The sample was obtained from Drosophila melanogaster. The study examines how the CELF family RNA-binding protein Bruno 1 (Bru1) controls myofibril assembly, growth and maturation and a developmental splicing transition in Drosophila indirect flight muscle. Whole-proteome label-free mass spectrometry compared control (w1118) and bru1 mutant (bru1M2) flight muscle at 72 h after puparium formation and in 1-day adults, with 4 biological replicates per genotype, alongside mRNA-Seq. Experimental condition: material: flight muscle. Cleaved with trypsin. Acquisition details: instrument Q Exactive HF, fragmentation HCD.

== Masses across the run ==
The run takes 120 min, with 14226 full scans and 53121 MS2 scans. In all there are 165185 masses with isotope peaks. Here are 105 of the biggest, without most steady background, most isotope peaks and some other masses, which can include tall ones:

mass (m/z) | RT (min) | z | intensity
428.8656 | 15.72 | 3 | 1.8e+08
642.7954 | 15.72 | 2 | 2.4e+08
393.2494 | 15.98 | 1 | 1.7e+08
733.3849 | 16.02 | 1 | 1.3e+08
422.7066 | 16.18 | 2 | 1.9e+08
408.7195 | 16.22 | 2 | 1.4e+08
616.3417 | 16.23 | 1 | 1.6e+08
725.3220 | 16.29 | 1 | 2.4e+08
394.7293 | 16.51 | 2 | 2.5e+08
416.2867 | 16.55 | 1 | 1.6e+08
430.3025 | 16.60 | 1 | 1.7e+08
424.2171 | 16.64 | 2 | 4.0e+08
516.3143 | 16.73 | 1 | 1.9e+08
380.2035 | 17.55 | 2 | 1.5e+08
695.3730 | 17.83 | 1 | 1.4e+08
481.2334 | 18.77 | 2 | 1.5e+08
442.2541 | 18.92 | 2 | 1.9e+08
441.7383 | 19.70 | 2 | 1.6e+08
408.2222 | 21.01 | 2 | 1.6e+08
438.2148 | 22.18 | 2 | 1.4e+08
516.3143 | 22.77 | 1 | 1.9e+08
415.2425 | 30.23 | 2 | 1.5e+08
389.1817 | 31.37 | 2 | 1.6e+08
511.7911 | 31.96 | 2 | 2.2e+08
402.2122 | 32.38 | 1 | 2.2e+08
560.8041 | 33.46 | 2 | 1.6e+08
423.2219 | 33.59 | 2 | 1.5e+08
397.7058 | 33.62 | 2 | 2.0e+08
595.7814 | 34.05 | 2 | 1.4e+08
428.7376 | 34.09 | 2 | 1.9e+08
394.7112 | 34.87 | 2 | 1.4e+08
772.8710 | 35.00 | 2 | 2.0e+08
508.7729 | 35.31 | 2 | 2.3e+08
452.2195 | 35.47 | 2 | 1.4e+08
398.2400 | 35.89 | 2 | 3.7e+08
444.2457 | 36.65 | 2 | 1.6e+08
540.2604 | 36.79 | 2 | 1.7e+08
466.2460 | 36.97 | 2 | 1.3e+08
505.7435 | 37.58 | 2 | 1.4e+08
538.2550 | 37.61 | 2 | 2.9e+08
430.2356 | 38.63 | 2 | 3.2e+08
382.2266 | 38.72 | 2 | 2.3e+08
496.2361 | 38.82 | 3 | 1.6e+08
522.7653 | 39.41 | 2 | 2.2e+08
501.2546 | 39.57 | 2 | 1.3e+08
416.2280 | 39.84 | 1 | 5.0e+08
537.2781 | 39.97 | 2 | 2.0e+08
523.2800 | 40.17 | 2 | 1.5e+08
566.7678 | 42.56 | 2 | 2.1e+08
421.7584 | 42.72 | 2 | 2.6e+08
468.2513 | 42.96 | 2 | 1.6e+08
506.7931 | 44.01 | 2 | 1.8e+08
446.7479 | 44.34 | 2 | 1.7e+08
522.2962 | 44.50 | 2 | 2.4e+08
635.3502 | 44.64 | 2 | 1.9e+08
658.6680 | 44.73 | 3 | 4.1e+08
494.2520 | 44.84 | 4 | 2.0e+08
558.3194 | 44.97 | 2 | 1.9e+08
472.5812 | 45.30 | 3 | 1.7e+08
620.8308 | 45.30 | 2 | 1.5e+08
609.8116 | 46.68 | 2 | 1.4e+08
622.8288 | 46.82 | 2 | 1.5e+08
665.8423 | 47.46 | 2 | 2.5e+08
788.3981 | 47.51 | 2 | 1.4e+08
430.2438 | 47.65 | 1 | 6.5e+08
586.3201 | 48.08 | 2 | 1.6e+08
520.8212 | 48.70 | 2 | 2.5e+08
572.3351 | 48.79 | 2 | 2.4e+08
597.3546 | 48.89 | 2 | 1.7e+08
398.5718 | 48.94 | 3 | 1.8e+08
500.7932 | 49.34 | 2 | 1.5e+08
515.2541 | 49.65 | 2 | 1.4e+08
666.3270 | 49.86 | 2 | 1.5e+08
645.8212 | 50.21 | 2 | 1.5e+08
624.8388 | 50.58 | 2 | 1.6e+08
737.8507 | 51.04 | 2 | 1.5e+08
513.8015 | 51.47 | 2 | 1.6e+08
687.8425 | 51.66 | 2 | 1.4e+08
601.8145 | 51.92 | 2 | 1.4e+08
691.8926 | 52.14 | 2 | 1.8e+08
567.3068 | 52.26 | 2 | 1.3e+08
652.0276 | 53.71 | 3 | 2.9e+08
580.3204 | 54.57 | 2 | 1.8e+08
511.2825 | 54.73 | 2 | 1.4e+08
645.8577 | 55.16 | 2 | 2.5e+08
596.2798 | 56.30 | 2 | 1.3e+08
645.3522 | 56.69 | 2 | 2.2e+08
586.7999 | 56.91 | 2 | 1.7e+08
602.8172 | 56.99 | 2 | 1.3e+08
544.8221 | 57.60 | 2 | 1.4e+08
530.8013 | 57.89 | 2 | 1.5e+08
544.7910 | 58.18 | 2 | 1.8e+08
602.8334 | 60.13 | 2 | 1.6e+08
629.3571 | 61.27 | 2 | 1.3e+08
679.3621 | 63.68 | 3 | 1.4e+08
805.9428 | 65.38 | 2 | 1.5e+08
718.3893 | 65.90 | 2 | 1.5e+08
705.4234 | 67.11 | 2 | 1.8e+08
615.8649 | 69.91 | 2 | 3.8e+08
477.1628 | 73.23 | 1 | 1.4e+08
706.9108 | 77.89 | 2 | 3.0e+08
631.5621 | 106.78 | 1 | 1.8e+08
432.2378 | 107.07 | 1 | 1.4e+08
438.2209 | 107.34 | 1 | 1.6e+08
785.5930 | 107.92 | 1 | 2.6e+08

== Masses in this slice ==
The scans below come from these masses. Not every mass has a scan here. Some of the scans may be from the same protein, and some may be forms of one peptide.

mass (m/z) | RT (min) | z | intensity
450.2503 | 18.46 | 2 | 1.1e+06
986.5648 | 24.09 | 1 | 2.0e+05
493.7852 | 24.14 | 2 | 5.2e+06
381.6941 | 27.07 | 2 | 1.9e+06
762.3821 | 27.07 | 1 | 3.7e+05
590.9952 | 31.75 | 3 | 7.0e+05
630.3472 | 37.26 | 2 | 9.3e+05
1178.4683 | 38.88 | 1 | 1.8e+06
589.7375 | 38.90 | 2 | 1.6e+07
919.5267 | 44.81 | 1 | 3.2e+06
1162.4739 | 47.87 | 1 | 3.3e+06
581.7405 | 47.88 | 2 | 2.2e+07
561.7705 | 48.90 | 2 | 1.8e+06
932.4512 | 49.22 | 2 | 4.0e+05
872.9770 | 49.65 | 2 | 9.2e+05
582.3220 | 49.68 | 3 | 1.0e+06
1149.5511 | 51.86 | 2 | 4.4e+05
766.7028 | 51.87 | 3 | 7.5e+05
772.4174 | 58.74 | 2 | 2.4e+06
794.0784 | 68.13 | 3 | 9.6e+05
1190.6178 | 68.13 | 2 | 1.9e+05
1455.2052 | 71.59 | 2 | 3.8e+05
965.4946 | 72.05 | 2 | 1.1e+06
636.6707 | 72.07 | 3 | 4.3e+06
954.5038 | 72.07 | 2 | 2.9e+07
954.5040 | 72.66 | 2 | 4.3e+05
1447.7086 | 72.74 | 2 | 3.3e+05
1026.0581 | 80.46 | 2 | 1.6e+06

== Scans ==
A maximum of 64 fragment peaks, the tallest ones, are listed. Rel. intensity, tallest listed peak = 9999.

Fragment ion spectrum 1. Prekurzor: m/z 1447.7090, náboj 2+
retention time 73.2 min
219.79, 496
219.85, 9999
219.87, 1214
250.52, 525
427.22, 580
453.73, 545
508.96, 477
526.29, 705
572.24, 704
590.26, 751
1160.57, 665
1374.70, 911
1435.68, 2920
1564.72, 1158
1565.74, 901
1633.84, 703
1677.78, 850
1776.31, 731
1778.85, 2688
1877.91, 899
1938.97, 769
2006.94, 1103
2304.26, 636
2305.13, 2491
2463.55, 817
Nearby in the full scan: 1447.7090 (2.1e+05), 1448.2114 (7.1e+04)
Annotation:
| m/z | ion |
|---|---|
| 1435.68 | y(13) |
| 1564.72 | y(14) |
| 1677.78 | y(15) |
| 1778.85 | y(16) |
| 1877.91 | y(17) |
| 2006.94 | y(18) |
| 590.26 | b(6) |
| 572.24 | b(6)-H2O |
Best match: MGNSLSPTVEVTLEGDTYTLTTTSTFK selected as M+1 - 60%

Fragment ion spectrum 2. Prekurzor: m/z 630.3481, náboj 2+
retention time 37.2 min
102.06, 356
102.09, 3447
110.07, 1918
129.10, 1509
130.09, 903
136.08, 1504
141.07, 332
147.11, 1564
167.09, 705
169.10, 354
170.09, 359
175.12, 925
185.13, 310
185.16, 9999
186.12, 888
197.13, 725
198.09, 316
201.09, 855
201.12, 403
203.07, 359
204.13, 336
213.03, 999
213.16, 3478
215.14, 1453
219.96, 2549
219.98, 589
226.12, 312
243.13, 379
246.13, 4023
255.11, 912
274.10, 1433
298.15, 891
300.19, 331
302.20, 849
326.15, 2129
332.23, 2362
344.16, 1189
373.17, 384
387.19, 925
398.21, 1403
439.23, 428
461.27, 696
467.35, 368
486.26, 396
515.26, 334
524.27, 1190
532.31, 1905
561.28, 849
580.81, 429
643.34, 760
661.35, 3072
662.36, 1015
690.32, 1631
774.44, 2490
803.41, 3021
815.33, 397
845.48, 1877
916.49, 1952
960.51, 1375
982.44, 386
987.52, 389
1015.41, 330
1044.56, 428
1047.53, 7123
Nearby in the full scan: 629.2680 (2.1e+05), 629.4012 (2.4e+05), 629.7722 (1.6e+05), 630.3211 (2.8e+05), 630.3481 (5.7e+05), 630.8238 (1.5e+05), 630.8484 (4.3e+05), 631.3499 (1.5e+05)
Annotation: none
Best match: no peptide assigned

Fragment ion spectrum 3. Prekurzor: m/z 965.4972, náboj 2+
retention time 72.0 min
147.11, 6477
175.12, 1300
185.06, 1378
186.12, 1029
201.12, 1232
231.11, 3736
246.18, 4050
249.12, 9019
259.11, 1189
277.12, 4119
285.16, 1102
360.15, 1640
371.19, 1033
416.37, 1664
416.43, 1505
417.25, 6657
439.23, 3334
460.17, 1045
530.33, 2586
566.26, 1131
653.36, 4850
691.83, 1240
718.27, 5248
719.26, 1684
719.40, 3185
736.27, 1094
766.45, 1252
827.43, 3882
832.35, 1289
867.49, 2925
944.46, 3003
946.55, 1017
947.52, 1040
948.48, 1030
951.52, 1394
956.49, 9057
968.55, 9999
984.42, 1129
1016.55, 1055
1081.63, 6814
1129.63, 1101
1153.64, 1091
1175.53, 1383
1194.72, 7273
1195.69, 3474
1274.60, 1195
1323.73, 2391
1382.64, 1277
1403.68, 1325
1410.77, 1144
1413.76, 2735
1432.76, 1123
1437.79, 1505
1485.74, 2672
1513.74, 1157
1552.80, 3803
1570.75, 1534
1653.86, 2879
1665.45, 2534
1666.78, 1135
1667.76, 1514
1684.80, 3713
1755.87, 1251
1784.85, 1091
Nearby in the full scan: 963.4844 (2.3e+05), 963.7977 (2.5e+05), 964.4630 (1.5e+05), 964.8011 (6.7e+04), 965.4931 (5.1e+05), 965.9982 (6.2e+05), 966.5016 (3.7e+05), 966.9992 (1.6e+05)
Annotation: none
Best match: not identified

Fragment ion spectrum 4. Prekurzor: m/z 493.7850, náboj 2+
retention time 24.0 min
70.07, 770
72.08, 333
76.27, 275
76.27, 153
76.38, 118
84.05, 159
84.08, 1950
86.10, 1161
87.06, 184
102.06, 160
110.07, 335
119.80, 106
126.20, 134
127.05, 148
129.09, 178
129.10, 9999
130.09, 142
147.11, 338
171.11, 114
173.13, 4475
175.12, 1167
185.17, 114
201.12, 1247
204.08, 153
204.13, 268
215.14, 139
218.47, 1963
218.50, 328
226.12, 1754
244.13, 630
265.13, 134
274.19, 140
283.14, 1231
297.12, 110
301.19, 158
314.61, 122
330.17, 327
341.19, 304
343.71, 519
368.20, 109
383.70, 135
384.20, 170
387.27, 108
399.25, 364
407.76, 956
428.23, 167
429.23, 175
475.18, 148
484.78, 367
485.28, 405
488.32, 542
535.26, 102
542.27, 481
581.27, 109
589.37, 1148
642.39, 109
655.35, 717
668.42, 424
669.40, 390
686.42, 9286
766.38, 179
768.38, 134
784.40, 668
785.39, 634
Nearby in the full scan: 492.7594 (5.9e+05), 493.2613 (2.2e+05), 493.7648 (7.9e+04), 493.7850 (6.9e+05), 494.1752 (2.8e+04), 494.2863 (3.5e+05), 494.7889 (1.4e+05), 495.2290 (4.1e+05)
Annotation:
| m/z | ion |
|---|---|
| 175.12 | y(1) |
| 274.19 | y(2) |
| 387.27 | y(3) |
| 488.32 | y(4) |
| 589.37 | y(5) |
| 686.42 | y(6) |
| 343.71 | y(6)^2 |
| 407.76 | y(7)^2 |
| 668.42 | y(6)-H2O |
| 669.40 | y(6)-NH3 |
| 399.25 | y(7)-NH3^2 |
| 283.14 | b(3)-H2O |
| 484.78 | precursor-H2O^2 |
| 485.28 | precursor-NH3^2 |
| 70.07 | imm P |
| 72.08 | imm V |
| 84.08 | imm K-NH3 |
| 86.10 | imm L/I |
Best match: GDKPTTIVR - 99%
Another precursor seems to contribute: SLEINSHGK, charge 2, m/z 492.76; its peaks: y(1) 147.11, b(2) 201.12, y(2) 204.13, b(3) 330.17, y(3) 341.19, y(4) 428.23, y(5) 542.27, y(6) 655.35, y(7) 784.40

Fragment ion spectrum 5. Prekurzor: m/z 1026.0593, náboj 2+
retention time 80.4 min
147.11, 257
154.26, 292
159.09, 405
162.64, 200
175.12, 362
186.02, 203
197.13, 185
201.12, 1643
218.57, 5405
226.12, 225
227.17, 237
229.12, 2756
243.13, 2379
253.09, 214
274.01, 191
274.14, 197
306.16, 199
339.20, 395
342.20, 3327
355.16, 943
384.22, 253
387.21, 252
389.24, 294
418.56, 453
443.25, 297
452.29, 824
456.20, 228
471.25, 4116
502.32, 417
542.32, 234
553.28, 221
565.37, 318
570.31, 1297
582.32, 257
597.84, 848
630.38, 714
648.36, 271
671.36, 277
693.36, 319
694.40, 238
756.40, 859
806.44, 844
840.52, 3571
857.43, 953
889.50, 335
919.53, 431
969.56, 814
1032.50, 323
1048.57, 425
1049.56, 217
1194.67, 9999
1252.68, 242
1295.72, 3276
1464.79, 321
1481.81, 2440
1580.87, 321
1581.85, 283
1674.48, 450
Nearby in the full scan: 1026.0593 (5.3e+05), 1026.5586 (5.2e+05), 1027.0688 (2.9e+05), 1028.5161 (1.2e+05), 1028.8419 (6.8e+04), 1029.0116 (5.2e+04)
Annotation:
| m/z | ion |
|---|---|
| 147.11 | y(1) |
| 389.24 | y(3) |
| 502.32 | y(4) |
| 630.38 | y(5) |
| 840.52 | y(7) |
| 969.56 | y(8) |
| 1194.67 | y(10) |
| 597.84 | y(10)^2 |
| 1295.72 | y(11) |
| 648.36 | y(11)^2 |
| 1481.81 | y(12) |
| 1580.87 | y(13) |
| 229.12 | b(2) |
| 342.20 | b(3) |
| 471.25 | b(4) |
| 570.31 | b(5) |
| 756.40 | b(6) |
| 857.43 | b(7) |
| 1464.79 | y(12)-NH3 |
| 201.12 | a(2) |
| 443.25 | a(4) |
| 542.32 | a(5) |
| 226.12 | int. PQ |
| 227.17 | int. LL |
| 243.13 | int. LE |
| 339.20 | int. PIQ |
| 355.16 | int. PQE |
| 387.21 | int. VWT |
| 452.29 | int. PIQL |
| 565.37 | int. PIQLL |
| 693.36 | int. PQEPIQ |
| 159.09 | imm W |
Best match: DLLEVWTPQEPIQLLEK - 99%

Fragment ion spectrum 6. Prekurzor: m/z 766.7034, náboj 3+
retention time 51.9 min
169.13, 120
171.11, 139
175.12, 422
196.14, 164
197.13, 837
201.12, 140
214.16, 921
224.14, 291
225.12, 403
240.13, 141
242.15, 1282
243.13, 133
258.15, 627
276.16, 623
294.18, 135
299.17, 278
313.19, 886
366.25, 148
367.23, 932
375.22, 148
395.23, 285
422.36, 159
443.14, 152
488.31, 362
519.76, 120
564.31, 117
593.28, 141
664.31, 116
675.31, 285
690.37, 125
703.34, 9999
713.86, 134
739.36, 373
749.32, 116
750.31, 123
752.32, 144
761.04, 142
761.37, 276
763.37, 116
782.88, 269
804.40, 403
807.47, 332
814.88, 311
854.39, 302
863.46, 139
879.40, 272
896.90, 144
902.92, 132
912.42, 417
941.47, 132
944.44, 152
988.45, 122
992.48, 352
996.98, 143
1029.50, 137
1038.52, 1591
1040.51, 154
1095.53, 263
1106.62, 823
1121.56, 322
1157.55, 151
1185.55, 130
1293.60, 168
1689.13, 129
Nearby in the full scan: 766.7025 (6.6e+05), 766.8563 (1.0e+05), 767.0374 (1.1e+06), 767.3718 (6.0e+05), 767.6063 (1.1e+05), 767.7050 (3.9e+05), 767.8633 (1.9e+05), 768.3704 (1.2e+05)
Annotation:
| m/z | ion |
|---|---|
| 276.16 | y(2) |
| 375.22 | y(3) |
| 488.31 | y(4) |
| 690.37 | y(6) |
| 804.40 | y(7) |
| 941.47 | y(8) |
| 1038.52 | y(9) |
| 519.76 | y(9)^2 |
| 1185.55 | y(10) |
| 593.28 | y(10)^2 |
| 713.86 | y(12)^2 |
| 814.88 | y(14)^2 |
| 879.40 | y(15)^2 |
| 242.15 | b(2) |
| 299.17 | b(3) |
| 258.15 | y(2)-H2O |
| 1121.56 | y(10)-CH4SO |
| 782.88 | y(14)-CH4SO^2 |
| 224.14 | b(2)-H2O |
| 225.12 | b(2)-NH3 |
| 395.23 | b(4)-NH3 |
| 739.36 | b(7)-H2O |
| 854.39 | b(8)-H2O |
| 1095.53 | b(10)-H2O |
| 896.90 | b(16)-H2O^2 |
| 214.16 | a(2) |
| 761.04 | precursor-NH3^3 |
| 761.37 | precursor-NH3^3+i |
Best match: QLGIEESDLQM(ox)PHNSDLVEK - 99%

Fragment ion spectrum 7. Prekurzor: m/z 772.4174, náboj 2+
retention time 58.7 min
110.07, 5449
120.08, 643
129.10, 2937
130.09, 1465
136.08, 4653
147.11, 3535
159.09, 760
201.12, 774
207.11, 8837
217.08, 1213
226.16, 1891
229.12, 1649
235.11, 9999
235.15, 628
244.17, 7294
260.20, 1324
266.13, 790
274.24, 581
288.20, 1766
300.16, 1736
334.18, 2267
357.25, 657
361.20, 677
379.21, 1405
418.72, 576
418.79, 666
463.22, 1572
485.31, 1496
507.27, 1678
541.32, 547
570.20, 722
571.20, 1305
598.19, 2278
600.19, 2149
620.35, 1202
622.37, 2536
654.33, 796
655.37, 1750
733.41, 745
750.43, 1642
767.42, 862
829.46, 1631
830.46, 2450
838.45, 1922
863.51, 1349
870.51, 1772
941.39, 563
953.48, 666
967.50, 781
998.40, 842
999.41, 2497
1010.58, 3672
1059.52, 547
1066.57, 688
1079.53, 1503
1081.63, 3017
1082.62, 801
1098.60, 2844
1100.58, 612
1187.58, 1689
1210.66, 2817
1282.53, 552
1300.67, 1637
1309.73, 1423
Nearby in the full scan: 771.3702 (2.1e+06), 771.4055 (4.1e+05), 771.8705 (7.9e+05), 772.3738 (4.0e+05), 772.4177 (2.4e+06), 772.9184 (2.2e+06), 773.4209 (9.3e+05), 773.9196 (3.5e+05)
Annotation:
| m/z | ion |
|---|---|
| 147.11 | y(1) |
| 244.17 | y(2) |
| 357.25 | y(3) |
| 485.31 | y(4) |
| 622.37 | y(5) |
| 750.43 | y(6) |
| 863.51 | y(7) |
| 1010.58 | y(8) |
| 1210.66 | y(10) |
| 1309.73 | y(11) |
| 655.37 | y(11)^2 |
| 235.11 | b(2) |
| 334.18 | b(3) |
| 463.22 | b(4) |
| 1187.58 | b(10) |
| 1300.67 | b(11) |
| 129.10 | y(1)-H2O |
| 130.09 | y(1)-NH3 |
| 226.16 | y(2)-H2O |
| 733.41 | y(6)-NH3 |
| 207.11 | a(2) |
| 201.12 | int. VE-CO |
| 229.12 | int. VE |
| 266.13 | int. QH |
| 300.16 | int. VEA |
| 379.21 | int. LQH |
| 507.27 | int. LQHQ |
| 110.07 | imm H |
| 120.08 | imm F |
| 136.08 | imm Y |
Best match: AYVEAFLQHQLPK - 99%

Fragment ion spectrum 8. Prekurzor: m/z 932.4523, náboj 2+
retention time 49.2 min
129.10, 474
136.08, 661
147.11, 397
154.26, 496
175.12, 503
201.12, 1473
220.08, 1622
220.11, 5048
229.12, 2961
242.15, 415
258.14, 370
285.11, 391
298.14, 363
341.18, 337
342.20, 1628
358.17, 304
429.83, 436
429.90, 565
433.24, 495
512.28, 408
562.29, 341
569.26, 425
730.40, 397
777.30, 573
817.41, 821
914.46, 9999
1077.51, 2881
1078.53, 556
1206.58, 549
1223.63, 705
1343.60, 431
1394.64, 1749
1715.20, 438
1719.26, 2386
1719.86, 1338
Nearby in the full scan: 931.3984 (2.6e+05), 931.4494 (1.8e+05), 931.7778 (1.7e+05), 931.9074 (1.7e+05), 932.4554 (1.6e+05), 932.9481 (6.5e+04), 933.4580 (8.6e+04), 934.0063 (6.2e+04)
Annotation:
| m/z | ion |
|---|---|
| 147.11 | y(1) |
| 433.24 | y(4) |
| 562.29 | y(5) |
| 817.41 | y(8) |
| 914.46 | y(9) |
| 1077.51 | y(10) |
| 1206.58 | y(11) |
| 1394.64 | y(13) |
| 229.12 | b(2) |
| 342.20 | b(3) |
| 129.10 | y(1)-H2O |
| 201.12 | a(2) |
| 242.15 | int. IQ |
| 569.26 | int. PPSAES |
| 136.08 | imm Y |
Best match: DLIQSTEYPPSAESQAK - 99%

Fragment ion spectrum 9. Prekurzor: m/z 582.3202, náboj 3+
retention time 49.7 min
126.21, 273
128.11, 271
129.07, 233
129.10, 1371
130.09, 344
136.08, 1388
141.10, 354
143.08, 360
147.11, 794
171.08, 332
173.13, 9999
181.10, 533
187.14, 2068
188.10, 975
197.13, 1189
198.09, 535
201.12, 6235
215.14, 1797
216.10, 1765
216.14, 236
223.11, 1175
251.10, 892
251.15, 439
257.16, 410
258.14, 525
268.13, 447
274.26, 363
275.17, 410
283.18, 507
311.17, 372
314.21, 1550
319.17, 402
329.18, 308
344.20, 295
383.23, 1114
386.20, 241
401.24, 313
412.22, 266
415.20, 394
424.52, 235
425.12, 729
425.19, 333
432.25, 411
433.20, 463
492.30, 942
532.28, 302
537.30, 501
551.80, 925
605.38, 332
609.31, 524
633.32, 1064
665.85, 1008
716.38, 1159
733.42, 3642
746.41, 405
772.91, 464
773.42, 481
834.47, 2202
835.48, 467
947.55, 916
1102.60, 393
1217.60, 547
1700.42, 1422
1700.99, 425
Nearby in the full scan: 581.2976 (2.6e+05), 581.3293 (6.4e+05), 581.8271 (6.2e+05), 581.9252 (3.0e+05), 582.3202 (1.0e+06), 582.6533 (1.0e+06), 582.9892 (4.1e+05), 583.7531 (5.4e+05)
Annotation:
| m/z | ion |
|---|---|
| 147.11 | y(1) |
| 275.17 | y(2) |
| 532.28 | y(4) |
| 633.32 | y(5) |
| 746.41 | y(6) |
| 1102.60 | y(9) |
| 551.80 | y(9)^2 |
| 1217.60 | y(10) |
| 609.31 | y(10)^2 |
| 665.85 | y(11)^2 |
| 716.38 | y(12)^2 |
| 772.91 | y(13)^2 |
| 201.12 | b(2) |
| 314.21 | b(3) |
| 129.10 | y(1)-H2O |
| 130.09 | y(1)-NH3 |
| 257.16 | y(2)-H2O |
| 258.14 | y(2)-NH3 |
| 386.20 | y(3)-H2O |
| 173.13 | a(2) |
| 187.14 | int. IT-CO |
| 197.13 | int. IT-H2O |
| 215.14 | int. IT |
| 216.14 | int. IT+i |
Best match: SIITLDGNK(cam)LTQEQK - 70%

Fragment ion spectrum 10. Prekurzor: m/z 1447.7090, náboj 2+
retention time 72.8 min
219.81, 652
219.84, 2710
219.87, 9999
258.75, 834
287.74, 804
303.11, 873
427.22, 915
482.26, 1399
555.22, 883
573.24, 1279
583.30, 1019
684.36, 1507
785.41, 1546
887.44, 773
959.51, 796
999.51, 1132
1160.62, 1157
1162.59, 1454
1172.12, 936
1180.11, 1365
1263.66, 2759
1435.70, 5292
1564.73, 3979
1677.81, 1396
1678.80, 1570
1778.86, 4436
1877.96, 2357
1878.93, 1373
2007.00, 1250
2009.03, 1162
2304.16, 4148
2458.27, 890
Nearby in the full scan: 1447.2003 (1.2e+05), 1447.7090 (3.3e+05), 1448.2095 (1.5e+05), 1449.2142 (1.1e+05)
Annotation:
| m/z | ion |
|---|---|
| 482.26 | y(4) |
| 583.30 | y(5) |
| 684.36 | y(6) |
| 785.41 | y(7) |
| 1162.59 | y(10) |
| 1263.66 | y(11) |
| 1435.70 | y(13) |
| 1564.73 | y(14) |
| 1677.81 | y(15) |
| 1778.86 | y(16) |
| 1877.96 | y(17) |
| 2007.00 | y(18) |
| 2304.16 | y(21) |
| 303.11 | b(3) |
| 887.44 | b(9) |
| 573.24 | b(6)-NH3 |
| 427.22 | int. PTVE |
| 1678.80 | y(15)+i |
Best match: MGNSLSPTVEVTLEGDTYTLTTTSTFK selected as M+1 - 99%

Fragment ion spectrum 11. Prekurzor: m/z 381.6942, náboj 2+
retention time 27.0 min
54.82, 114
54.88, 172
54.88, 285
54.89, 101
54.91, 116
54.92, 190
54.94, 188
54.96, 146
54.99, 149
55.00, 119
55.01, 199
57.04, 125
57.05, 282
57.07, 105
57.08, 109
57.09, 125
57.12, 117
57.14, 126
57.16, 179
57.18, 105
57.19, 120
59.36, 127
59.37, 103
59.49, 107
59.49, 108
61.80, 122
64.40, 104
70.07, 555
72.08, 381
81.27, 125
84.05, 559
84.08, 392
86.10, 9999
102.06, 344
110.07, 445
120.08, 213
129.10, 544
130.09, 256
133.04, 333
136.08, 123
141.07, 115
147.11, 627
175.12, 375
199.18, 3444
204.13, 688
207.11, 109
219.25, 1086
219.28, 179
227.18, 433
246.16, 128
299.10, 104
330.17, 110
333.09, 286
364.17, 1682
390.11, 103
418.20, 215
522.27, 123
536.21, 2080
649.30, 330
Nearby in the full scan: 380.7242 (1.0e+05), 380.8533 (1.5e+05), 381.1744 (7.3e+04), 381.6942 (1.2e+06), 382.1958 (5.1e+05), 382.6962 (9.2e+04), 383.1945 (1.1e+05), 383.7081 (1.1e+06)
Annotation:
| m/z | ion |
|---|---|
| 147.11 | y(1) |
| 204.13 | y(2) |
| 364.17 | y(3) |
| 536.21 | y(5) |
| 649.30 | y(6) |
| 227.18 | b(2) |
| 129.10 | y(1)-H2O |
| 130.09 | y(1)-NH3 |
| 199.18 | a(2) |
| 333.09 | int. GDC(cam) |
| 390.11 | int. GDC(cam)G |
| 84.08 | imm K-NH3 |
| 86.10 | imm L/I |
| 133.04 | imm C(cam) |
Best match: LLGDC(cam)GK - 98%

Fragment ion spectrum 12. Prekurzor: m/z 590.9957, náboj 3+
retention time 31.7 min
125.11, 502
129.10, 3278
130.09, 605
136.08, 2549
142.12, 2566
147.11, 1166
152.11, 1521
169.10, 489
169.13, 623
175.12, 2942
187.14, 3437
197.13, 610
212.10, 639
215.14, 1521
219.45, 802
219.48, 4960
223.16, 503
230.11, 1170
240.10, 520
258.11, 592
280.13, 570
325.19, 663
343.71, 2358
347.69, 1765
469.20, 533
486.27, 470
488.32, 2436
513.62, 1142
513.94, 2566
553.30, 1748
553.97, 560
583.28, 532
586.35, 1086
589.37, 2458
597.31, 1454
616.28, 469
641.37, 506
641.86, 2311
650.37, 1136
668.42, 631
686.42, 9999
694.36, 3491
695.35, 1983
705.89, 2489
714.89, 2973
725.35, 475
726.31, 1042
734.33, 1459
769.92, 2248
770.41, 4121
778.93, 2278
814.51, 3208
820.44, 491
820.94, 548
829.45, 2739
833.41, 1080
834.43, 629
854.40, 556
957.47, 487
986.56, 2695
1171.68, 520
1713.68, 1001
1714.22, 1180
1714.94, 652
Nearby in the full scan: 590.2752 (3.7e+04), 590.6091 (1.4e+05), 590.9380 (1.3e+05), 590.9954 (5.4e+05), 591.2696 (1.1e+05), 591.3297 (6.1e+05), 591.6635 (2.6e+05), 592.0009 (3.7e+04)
Relative to scan 4, this peptide measures about 784.41 Da heavier. Recurring here: scan 4's y(1), y(4), y(5), y(6) and y(6)^2. Moved by the same mass: that scan's y(3) to 1171.68 (y(10) here).
Annotation:
| m/z | ion |
|---|---|
| 175.12 | y(1) |
| 488.32 | y(4) |
| 589.37 | y(5) |
| 686.42 | y(6) |
| 343.71 | y(6)^2 |
| 814.51 | y(7) |
| 986.56 | y(9) |
| 1171.68 | y(10) |
| 586.35 | y(10)^2 |
| 650.37 | y(11)^2 |
| 714.89 | y(12)^2 |
| 778.93 | y(13)^2 |
| 829.45 | y(14)^2 |
| 553.30 | y(14)^3 |
| 215.14 | b(2) |
| 957.47 | b(8) |
| 668.42 | y(6)-H2O |
| 641.37 | y(11)-H2O^2 |
| 641.86 | y(11)-NH3^2 |
| 705.89 | y(12)-H2O^2 |
| 769.92 | y(13)-H2O^2 |
| 770.41 | y(13)-NH3^2 |
| 820.44 | y(14)-H2O^2 |
| 820.94 | y(14)-NH3^2 |
| 197.13 | b(2)-H2O |
| 325.19 | b(3)-H2O |
| 583.28 | b(5)-NH3 |
| 187.14 | a(2) |
| 212.10 | int. TQ-H2O |
| 230.11 | int. TQ |
| 240.10 | int. QE-H2O |
| 258.11 | int. QE |
| 486.27 | int. K(cam)GDK |
Best match: LTQEQK(cam)GDKPTTIVR - 75%

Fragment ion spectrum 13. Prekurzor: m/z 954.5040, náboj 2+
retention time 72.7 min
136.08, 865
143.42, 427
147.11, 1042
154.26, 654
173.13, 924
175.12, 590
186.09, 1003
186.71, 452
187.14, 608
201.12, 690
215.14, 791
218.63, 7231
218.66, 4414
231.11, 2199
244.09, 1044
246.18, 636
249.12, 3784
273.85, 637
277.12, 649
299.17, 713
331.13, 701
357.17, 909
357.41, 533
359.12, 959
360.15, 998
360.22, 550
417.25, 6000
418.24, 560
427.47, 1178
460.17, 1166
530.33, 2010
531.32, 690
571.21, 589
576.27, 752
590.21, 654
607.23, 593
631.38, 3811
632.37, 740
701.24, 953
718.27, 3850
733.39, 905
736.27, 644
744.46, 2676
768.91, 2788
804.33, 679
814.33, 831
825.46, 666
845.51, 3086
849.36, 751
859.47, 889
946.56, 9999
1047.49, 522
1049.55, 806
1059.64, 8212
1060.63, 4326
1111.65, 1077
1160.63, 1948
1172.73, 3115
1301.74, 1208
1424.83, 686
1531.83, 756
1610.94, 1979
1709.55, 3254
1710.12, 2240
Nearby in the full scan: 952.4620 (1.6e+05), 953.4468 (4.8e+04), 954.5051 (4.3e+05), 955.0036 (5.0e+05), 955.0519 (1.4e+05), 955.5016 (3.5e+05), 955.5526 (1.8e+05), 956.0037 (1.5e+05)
Annotation:
| m/z | ion |
|---|---|
| 147.11 | y(1) |
| 246.18 | y(2) |
| 360.22 | y(3) |
| 417.25 | y(4) |
| 530.33 | y(5) |
| 631.38 | y(6) |
| 744.46 | y(7) |
| 845.51 | y(8) |
| 946.56 | y(9) |
| 1059.64 | y(10) |
| 1172.73 | y(11) |
| 1301.74 | y(12) |
| 277.12 | b(2) |
| 607.23 | b(5) |
| 736.27 | b(6) |
| 849.36 | b(7) |
| 360.15 | b(3)-H2O |
| 590.21 | b(5)-NH3 |
| 718.27 | b(6)-H2O |
| 249.12 | a(2) |
| 187.14 | int. IT-CO |
| 215.14 | int. IT |
| 244.09 | int. NE |
| 331.13 | int. TDN |
| 357.17 | int. NEL |
| 359.12 | int. DNE |
| 460.17 | int. TDNE |
Best match: EFTDNELITTLTIGNVK - 99%

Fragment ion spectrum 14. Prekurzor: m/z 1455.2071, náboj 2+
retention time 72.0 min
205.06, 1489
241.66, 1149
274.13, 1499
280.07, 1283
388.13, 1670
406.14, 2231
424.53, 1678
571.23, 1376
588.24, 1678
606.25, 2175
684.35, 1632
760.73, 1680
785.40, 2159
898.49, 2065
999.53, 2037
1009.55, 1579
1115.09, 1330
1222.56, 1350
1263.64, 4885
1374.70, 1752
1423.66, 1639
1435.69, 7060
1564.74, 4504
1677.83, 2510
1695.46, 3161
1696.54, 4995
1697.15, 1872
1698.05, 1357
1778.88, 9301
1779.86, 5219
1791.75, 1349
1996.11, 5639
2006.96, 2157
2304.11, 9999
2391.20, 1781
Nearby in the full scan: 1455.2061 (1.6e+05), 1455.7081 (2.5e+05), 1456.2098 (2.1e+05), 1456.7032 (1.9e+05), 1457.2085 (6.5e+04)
Annotation:
| m/z | ion |
|---|---|
| 684.35 | y(6) |
| 785.40 | y(7) |
| 898.49 | y(8) |
| 999.53 | y(9) |
| 1263.64 | y(11) |
| 1435.69 | y(13) |
| 1564.74 | y(14) |
| 1677.83 | y(15) |
| 1778.88 | y(16) |
| 2006.96 | y(18) |
| 2304.11 | y(21) |
| 2391.20 | y(22) |
| 205.06 | b(2) |
| 406.14 | b(4) |
| 606.25 | b(6) |
| 388.13 | b(4)-H2O |
| 588.24 | b(6)-H2O |
Best match: M(ox)GNSLSPTVEVTLEGDTYTLTTTSTFK - 99%

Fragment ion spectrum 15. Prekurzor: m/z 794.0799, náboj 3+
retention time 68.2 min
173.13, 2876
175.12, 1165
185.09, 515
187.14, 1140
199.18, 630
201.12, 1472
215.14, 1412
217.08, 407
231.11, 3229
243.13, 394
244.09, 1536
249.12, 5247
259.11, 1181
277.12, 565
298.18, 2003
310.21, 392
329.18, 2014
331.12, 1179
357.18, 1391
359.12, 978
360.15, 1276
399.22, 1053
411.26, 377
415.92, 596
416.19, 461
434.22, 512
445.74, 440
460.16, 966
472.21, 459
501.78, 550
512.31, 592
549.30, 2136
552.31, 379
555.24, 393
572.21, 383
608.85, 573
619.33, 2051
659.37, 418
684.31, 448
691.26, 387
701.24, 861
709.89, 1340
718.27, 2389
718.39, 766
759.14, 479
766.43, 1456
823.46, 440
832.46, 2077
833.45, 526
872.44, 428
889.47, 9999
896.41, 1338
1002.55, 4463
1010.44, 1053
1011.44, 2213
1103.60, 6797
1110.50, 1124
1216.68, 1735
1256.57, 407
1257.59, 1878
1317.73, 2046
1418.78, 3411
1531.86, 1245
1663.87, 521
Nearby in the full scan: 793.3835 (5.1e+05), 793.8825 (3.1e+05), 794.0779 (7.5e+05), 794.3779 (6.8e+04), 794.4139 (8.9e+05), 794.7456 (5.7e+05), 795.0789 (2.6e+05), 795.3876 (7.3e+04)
Compared with scan 13, this peptide measures about 472.22 Da heavier. Recurring here: scan 13's b(2). Moved by the same mass: scan 13's y(1) to 619.33 (y(4) here), y(2) to 718.39 (y(5) here), y(4) to 889.47 (y(7) here), y(5) to 1002.55 (y(8) here), y(6) to 1103.60 (y(9) here).
Annotation:
| m/z | ion |
|---|---|
| 175.12 | y(1) |
| 434.22 | y(3) |
| 619.33 | y(4) |
| 718.39 | y(5) |
| 889.47 | y(7) |
| 1002.55 | y(8) |
| 501.78 | y(8)^2 |
| 1103.60 | y(9) |
| 552.31 | y(9)^2 |
| 1216.68 | y(10) |
| 608.85 | y(10)^2 |
| 1317.73 | y(11) |
| 659.37 | y(11)^2 |
| 1418.78 | y(12) |
| 709.89 | y(12)^2 |
| 1531.86 | y(13) |
| 766.43 | y(13)^2 |
| 277.12 | b(2) |
| 872.44 | y(7)-NH3 |
| 259.11 | b(2)-H2O |
| 360.15 | b(3)-H2O |
| 718.27 | b(6)-H2O |
| 249.12 | a(2) |
| 187.14 | int. IT-CO |
| 215.14 | int. IT |
| 217.08 | int. TD |
| 243.13 | int. EL |
| 244.09 | int. NE |
| 331.12 | int. TDN |
| 357.18 | int. NEL |
| 359.12 | int. DNE |
| 460.16 | int. TDNE |
Best match: EFTDNELITTLTIGNVK(cam)C(cam)VR - 90%

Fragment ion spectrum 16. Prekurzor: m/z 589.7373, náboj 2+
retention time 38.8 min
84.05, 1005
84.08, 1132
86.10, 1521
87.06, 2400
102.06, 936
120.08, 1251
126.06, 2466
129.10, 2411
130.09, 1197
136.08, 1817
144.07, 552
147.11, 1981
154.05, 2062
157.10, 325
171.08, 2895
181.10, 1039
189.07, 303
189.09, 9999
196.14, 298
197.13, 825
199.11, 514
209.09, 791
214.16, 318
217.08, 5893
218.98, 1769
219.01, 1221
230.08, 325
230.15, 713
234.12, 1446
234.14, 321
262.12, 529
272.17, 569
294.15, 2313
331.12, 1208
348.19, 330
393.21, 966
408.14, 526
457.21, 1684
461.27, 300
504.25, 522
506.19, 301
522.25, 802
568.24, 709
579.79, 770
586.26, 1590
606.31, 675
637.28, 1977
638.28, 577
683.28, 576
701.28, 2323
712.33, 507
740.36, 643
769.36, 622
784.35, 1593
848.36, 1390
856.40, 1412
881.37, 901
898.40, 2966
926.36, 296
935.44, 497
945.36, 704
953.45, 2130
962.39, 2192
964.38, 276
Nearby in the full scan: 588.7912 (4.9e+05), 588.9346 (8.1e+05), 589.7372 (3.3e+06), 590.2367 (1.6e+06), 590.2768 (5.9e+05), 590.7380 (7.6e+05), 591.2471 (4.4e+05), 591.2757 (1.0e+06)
Annotation:
| m/z | ion |
|---|---|
| 147.11 | y(1) |
| 294.15 | y(2) |
| 457.21 | y(3) |
| 586.26 | y(4) |
| 701.28 | y(5) |
| 848.36 | y(6) |
| 962.39 | y(7) |
| 217.08 | b(2) |
| 331.12 | b(3) |
| 129.10 | y(1)-H2O |
| 130.09 | y(1)-NH3 |
| 230.15 | y(2)-CH4SO |
| 393.21 | y(3)-CH4SO |
| 522.25 | y(4)-CH4SO |
| 568.24 | y(4)-H2O |
| 637.28 | y(5)-CH4SO |
| 784.35 | y(6)-CH4SO |
| 898.40 | y(7)-CH4SO |
| 945.36 | y(7)-NH3 |
| 189.09 | a(2) |
| 234.12 | int. NF-CO |
| 262.12 | int. NF |
| 408.14 | int. DEY |
| 506.19 | int. ENFD |
| 84.05 | imm E-H2O |
| 84.08 | imm K-NH3 |
| 87.06 | imm N |
| 102.06 | imm E |
| 120.08 | imm F |
| 136.08 | imm Y |
Best match: SENFDEYM(ox)K - 99%

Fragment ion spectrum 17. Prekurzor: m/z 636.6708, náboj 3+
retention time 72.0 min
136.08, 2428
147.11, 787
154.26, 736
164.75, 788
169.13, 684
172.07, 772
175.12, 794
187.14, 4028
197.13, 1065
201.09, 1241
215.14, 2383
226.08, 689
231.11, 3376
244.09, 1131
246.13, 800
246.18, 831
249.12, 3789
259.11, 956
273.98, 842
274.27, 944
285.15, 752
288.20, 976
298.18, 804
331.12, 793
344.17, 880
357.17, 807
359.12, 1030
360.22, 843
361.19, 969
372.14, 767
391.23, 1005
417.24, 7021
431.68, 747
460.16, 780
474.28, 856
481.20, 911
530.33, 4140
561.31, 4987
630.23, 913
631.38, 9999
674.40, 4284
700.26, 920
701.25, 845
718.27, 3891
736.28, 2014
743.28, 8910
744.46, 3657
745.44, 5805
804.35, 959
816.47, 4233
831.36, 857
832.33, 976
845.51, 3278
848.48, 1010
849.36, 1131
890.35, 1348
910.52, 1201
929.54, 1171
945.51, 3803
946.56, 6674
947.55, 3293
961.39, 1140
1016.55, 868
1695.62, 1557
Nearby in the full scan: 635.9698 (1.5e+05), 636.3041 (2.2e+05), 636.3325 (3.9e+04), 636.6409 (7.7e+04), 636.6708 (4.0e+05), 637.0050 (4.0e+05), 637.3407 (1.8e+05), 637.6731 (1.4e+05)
Same neutral mass as scan 13, in a different charge state. The peaks in common include that scan's y(2), y(3), y(4), y(5), y(6), y(7), y(8) and y(9).
Annotation:
| m/z | ion |
|---|---|
| 147.11 | y(1) |
| 246.18 | y(2) |
| 360.22 | y(3) |
| 417.24 | y(4) |
| 530.33 | y(5) |
| 631.38 | y(6) |
| 744.46 | y(7) |
| 845.51 | y(8) |
| 946.56 | y(9) |
| 736.28 | b(6) |
| 849.36 | b(7) |
| 929.54 | y(9)-NH3 |
| 259.11 | b(2)-H2O |
| 718.27 | b(6)-H2O |
| 831.36 | b(7)-H2O |
| 832.33 | b(7)-NH3 |
| 249.12 | a(2) |
| 331.12 | int. TDN |
| 357.17 | int. NEL |
| 359.12 | int. DNE |
Best match: EFTDNELITTLTIGNVK - 99%

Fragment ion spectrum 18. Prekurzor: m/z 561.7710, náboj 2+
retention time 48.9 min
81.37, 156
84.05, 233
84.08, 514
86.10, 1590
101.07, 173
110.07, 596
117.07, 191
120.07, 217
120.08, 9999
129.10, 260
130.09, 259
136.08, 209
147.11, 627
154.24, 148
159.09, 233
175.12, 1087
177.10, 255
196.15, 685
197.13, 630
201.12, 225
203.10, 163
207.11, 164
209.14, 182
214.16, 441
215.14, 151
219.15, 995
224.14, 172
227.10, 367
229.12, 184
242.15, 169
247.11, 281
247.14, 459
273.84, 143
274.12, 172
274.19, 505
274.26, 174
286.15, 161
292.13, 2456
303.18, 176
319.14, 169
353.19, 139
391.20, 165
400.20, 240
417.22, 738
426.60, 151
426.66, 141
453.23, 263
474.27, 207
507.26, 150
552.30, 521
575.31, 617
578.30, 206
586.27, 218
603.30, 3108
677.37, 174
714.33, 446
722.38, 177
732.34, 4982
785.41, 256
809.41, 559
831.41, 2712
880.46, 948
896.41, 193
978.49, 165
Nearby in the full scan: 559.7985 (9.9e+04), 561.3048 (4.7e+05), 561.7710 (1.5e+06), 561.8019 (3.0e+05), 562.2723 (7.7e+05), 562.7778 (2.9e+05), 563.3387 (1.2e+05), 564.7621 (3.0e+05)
Annotation:
| m/z | ion |
|---|---|
| 175.12 | y(1) |
| 303.18 | y(2) |
| 417.22 | y(3) |
| 603.30 | y(4) |
| 732.34 | y(5) |
| 831.41 | y(6) |
| 978.49 | y(7) |
| 292.13 | b(3) |
| 391.20 | b(4) |
| 286.15 | y(2)-NH3 |
| 400.20 | y(3)-NH3 |
| 586.27 | y(4)-NH3 |
| 714.33 | y(5)-H2O |
| 274.12 | b(3)-H2O |
| 117.07 | a(2) |
| 201.12 | int. VE-CO |
| 219.15 | int. FV-CO |
| 229.12 | int. VE |
| 247.14 | int. FV |
| 84.05 | imm E-H2O |
| 101.07 | imm Q |
| 120.08 | imm F |
| 159.09 | imm W |
Best match: SGFVEWNQR - 99%
Another precursor seems to contribute: QLASFTAEVR, charge 2, m/z 561.30; its peaks: b(2) 242.15, y(2) 274.19, y(4) 474.27, y(5) 575.31, y(6) 722.38, y(7) 809.41, y(8) 880.46

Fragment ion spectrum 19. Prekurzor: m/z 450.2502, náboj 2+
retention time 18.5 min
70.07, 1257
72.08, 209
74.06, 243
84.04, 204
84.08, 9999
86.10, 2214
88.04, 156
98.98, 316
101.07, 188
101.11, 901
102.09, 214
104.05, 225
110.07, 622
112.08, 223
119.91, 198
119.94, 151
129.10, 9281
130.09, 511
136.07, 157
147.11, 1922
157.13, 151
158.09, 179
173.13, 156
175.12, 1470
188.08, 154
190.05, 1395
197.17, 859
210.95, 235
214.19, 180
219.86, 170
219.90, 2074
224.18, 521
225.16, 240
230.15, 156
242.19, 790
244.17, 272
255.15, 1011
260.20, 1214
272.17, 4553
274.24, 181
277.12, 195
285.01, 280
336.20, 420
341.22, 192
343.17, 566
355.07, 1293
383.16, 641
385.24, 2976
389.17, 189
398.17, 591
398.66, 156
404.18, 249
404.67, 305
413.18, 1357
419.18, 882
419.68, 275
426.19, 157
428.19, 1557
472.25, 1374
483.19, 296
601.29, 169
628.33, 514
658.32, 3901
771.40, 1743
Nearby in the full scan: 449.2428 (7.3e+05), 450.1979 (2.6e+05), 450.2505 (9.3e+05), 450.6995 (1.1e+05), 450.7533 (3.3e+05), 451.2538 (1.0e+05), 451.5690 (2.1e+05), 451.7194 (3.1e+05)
Annotation:
| m/z | ion |
|---|---|
| 175.12 | y(1) |
| 272.17 | y(2) |
| 472.25 | y(4) |
| 601.29 | y(5) |
| 658.32 | y(6) |
| 771.40 | y(7) |
| 242.19 | b(2) |
| 628.33 | b(6) |
| 158.09 | y(1)-NH3 |
| 255.15 | y(2)-NH3 |
| 224.18 | b(2)-H2O |
| 225.16 | b(2)-NH3 |
| 101.11 | a(1) |
| 214.19 | a(2) |
| 70.07 | imm P |
| 84.04 | imm E-H2O |
| 84.08 | imm K-NH3 |
| 86.10 | imm L/I |
Best match: KLGEAEPR - 99%

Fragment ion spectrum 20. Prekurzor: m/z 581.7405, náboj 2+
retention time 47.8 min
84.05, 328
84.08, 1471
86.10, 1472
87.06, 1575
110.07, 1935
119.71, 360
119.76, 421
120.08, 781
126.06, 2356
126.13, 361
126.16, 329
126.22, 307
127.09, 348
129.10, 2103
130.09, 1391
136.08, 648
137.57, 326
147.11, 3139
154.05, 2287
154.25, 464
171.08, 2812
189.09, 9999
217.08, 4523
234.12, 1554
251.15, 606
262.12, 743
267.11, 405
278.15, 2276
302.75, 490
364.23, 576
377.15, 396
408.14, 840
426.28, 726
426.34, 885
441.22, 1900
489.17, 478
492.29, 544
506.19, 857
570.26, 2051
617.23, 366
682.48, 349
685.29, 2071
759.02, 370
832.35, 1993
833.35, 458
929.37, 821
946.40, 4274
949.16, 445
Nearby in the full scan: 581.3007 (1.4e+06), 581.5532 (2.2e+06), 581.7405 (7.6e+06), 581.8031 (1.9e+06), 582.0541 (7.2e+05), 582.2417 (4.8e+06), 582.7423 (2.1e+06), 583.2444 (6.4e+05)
Relative to scan 16, this peptide measures about 15.99 Da lighter. Shared peaks include that scan's b(2) and y(1). Shifted by that mass: that scan's y(2) to 278.15, y(3) to 441.22, y(4) to 570.26, y(5) to 685.29, y(6) to 832.35.
Annotation:
| m/z | ion |
|---|---|
| 147.11 | y(1) |
| 278.15 | y(2) |
| 441.22 | y(3) |
| 570.26 | y(4) |
| 685.29 | y(5) |
| 832.35 | y(6) |
| 946.40 | y(7) |
| 217.08 | b(2) |
| 129.10 | y(1)-H2O |
| 130.09 | y(1)-NH3 |
| 929.37 | y(7)-NH3 |
| 189.09 | a(2) |
| 234.12 | int. NF-CO |
| 262.12 | int. NF |
| 377.15 | int. NFD |
| 408.14 | int. DEY |
| 506.19 | int. ENFD |
| 84.05 | imm E-H2O |
| 84.08 | imm K-NH3 |
| 87.06 | imm N |
| 120.08 | imm F |
| 136.08 | imm Y |
Best match: SENFDEYMK - 99%

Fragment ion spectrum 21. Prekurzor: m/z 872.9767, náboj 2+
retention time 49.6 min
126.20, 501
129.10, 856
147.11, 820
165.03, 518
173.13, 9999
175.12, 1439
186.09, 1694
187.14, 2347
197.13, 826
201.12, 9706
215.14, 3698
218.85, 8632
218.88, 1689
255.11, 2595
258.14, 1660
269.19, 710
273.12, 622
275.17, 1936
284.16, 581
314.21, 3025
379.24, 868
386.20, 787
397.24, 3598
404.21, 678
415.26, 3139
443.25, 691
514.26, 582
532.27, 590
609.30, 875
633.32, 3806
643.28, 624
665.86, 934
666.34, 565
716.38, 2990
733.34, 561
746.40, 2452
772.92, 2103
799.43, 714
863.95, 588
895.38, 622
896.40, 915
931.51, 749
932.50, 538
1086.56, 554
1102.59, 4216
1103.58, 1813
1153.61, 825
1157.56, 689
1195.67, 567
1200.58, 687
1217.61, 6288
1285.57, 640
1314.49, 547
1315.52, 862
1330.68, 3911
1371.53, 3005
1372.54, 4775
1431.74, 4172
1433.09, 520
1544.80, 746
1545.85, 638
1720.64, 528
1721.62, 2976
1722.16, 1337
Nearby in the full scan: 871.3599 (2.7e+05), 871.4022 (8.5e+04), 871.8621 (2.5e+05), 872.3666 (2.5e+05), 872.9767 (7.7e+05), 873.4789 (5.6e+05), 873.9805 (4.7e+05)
Annotation:
| m/z | ion |
|---|---|
| 147.11 | y(1) |
| 275.17 | y(2) |
| 404.21 | y(3) |
| 532.27 | y(4) |
| 633.32 | y(5) |
| 746.40 | y(6) |
| 931.51 | y(7) |
| 1102.59 | y(9) |
| 1217.61 | y(10) |
| 609.30 | y(10)^2 |
| 1330.68 | y(11) |
| 665.86 | y(11)^2 |
| 1431.74 | y(12) |
| 716.38 | y(12)^2 |
| 772.92 | y(13)^2 |
| 201.12 | b(2) |
| 314.21 | b(3) |
| 415.26 | b(4) |
| 129.10 | y(1)-H2O |
| 258.14 | y(2)-NH3 |
| 386.20 | y(3)-H2O |
| 514.26 | y(4)-H2O |
| 1200.58 | y(10)-NH3 |
| 397.24 | b(4)-H2O |
| 1195.67 | b(11)-H2O |
| 173.13 | a(2) |
| 187.14 | int. IT-CO |
| 197.13 | int. IT-H2O |
| 215.14 | int. IT |
| 443.25 | int. ITLD |
Best match: SIITLDGNK(cam)LTQEQK - 90%

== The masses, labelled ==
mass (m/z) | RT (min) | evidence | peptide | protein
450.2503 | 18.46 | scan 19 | KLGEAEPR | mRpL44
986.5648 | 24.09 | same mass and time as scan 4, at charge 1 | GDKPTTIVR | fabp
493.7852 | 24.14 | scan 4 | GDKPTTIVR | fabp
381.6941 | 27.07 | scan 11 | LLGDC(cam)GK | mRpL44
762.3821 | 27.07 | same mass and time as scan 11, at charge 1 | LLGDC(cam)GK | mRpL44
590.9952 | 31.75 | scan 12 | LTQEQK(cam)GDKPTTIVR (uncertain) | fabp, if the peptide is right
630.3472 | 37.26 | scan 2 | no label | -
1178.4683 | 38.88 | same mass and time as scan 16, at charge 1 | SENFDEYM(ox)K | fabp
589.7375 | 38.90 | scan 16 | SENFDEYM(ox)K | fabp
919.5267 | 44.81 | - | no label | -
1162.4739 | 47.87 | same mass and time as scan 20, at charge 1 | SENFDEYMK | fabp
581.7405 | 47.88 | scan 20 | SENFDEYMK | fabp
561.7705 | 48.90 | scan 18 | SGFVEWNQR | mRpL44
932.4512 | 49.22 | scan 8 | DLIQSTEYPPSAESQAK | mRpL44
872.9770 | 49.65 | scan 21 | SIITLDGNK(cam)LTQEQK | fabp
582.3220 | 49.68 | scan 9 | SIITLDGNK(cam)LTQEQK (uncertain) | fabp, if the peptide is right
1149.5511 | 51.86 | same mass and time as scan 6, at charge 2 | QLGIEESDLQM(ox)PHNSDLVEK | mRpL44
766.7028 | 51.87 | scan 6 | QLGIEESDLQM(ox)PHNSDLVEK | mRpL44
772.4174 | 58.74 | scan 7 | AYVEAFLQHQLPK | mRpL44
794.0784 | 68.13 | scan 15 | EFTDNELITTLTIGNVK(cam)C(cam)VR | fabp
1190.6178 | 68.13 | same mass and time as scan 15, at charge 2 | EFTDNELITTLTIGNVK(cam)C(cam)VR | fabp
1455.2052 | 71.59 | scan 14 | M(ox)GNSLSPTVEVTLEGDTYTLTTTSTFK | fabp
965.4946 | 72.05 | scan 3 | no label | -
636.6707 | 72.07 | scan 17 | EFTDNELITTLTIGNVK | fabp
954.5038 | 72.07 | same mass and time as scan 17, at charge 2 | EFTDNELITTLTIGNVK | fabp
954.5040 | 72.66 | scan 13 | EFTDNELITTLTIGNVK | fabp
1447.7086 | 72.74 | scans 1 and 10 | MGNSLSPTVEVTLEGDTYTLTTTSTFK selected as M+1 | fabp
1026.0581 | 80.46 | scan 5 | DLLEVWTPQEPIQLLEK | mRpL44

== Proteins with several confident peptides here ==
- Scans 4, 10, 13, 14, 15, 16, 17, 20 and 21: 6 peptides of Fatty acid-binding protein, muscle (fabp, Q9VGM2). These scans cover residues 13-21, 32-58 and 82-125 of its 130 residues. Scans 1, 9 and 12 may belong here too.
- Scans 5, 6, 7, 8, 11, 18 and 19: 7 peptides of Large ribosomal subunit protein mL44 (mRpL44, Q7K141). These scans cover residues 69-77, 115-134, 141-153, 183-199, 233-249 and 255-269 of its 334 residues.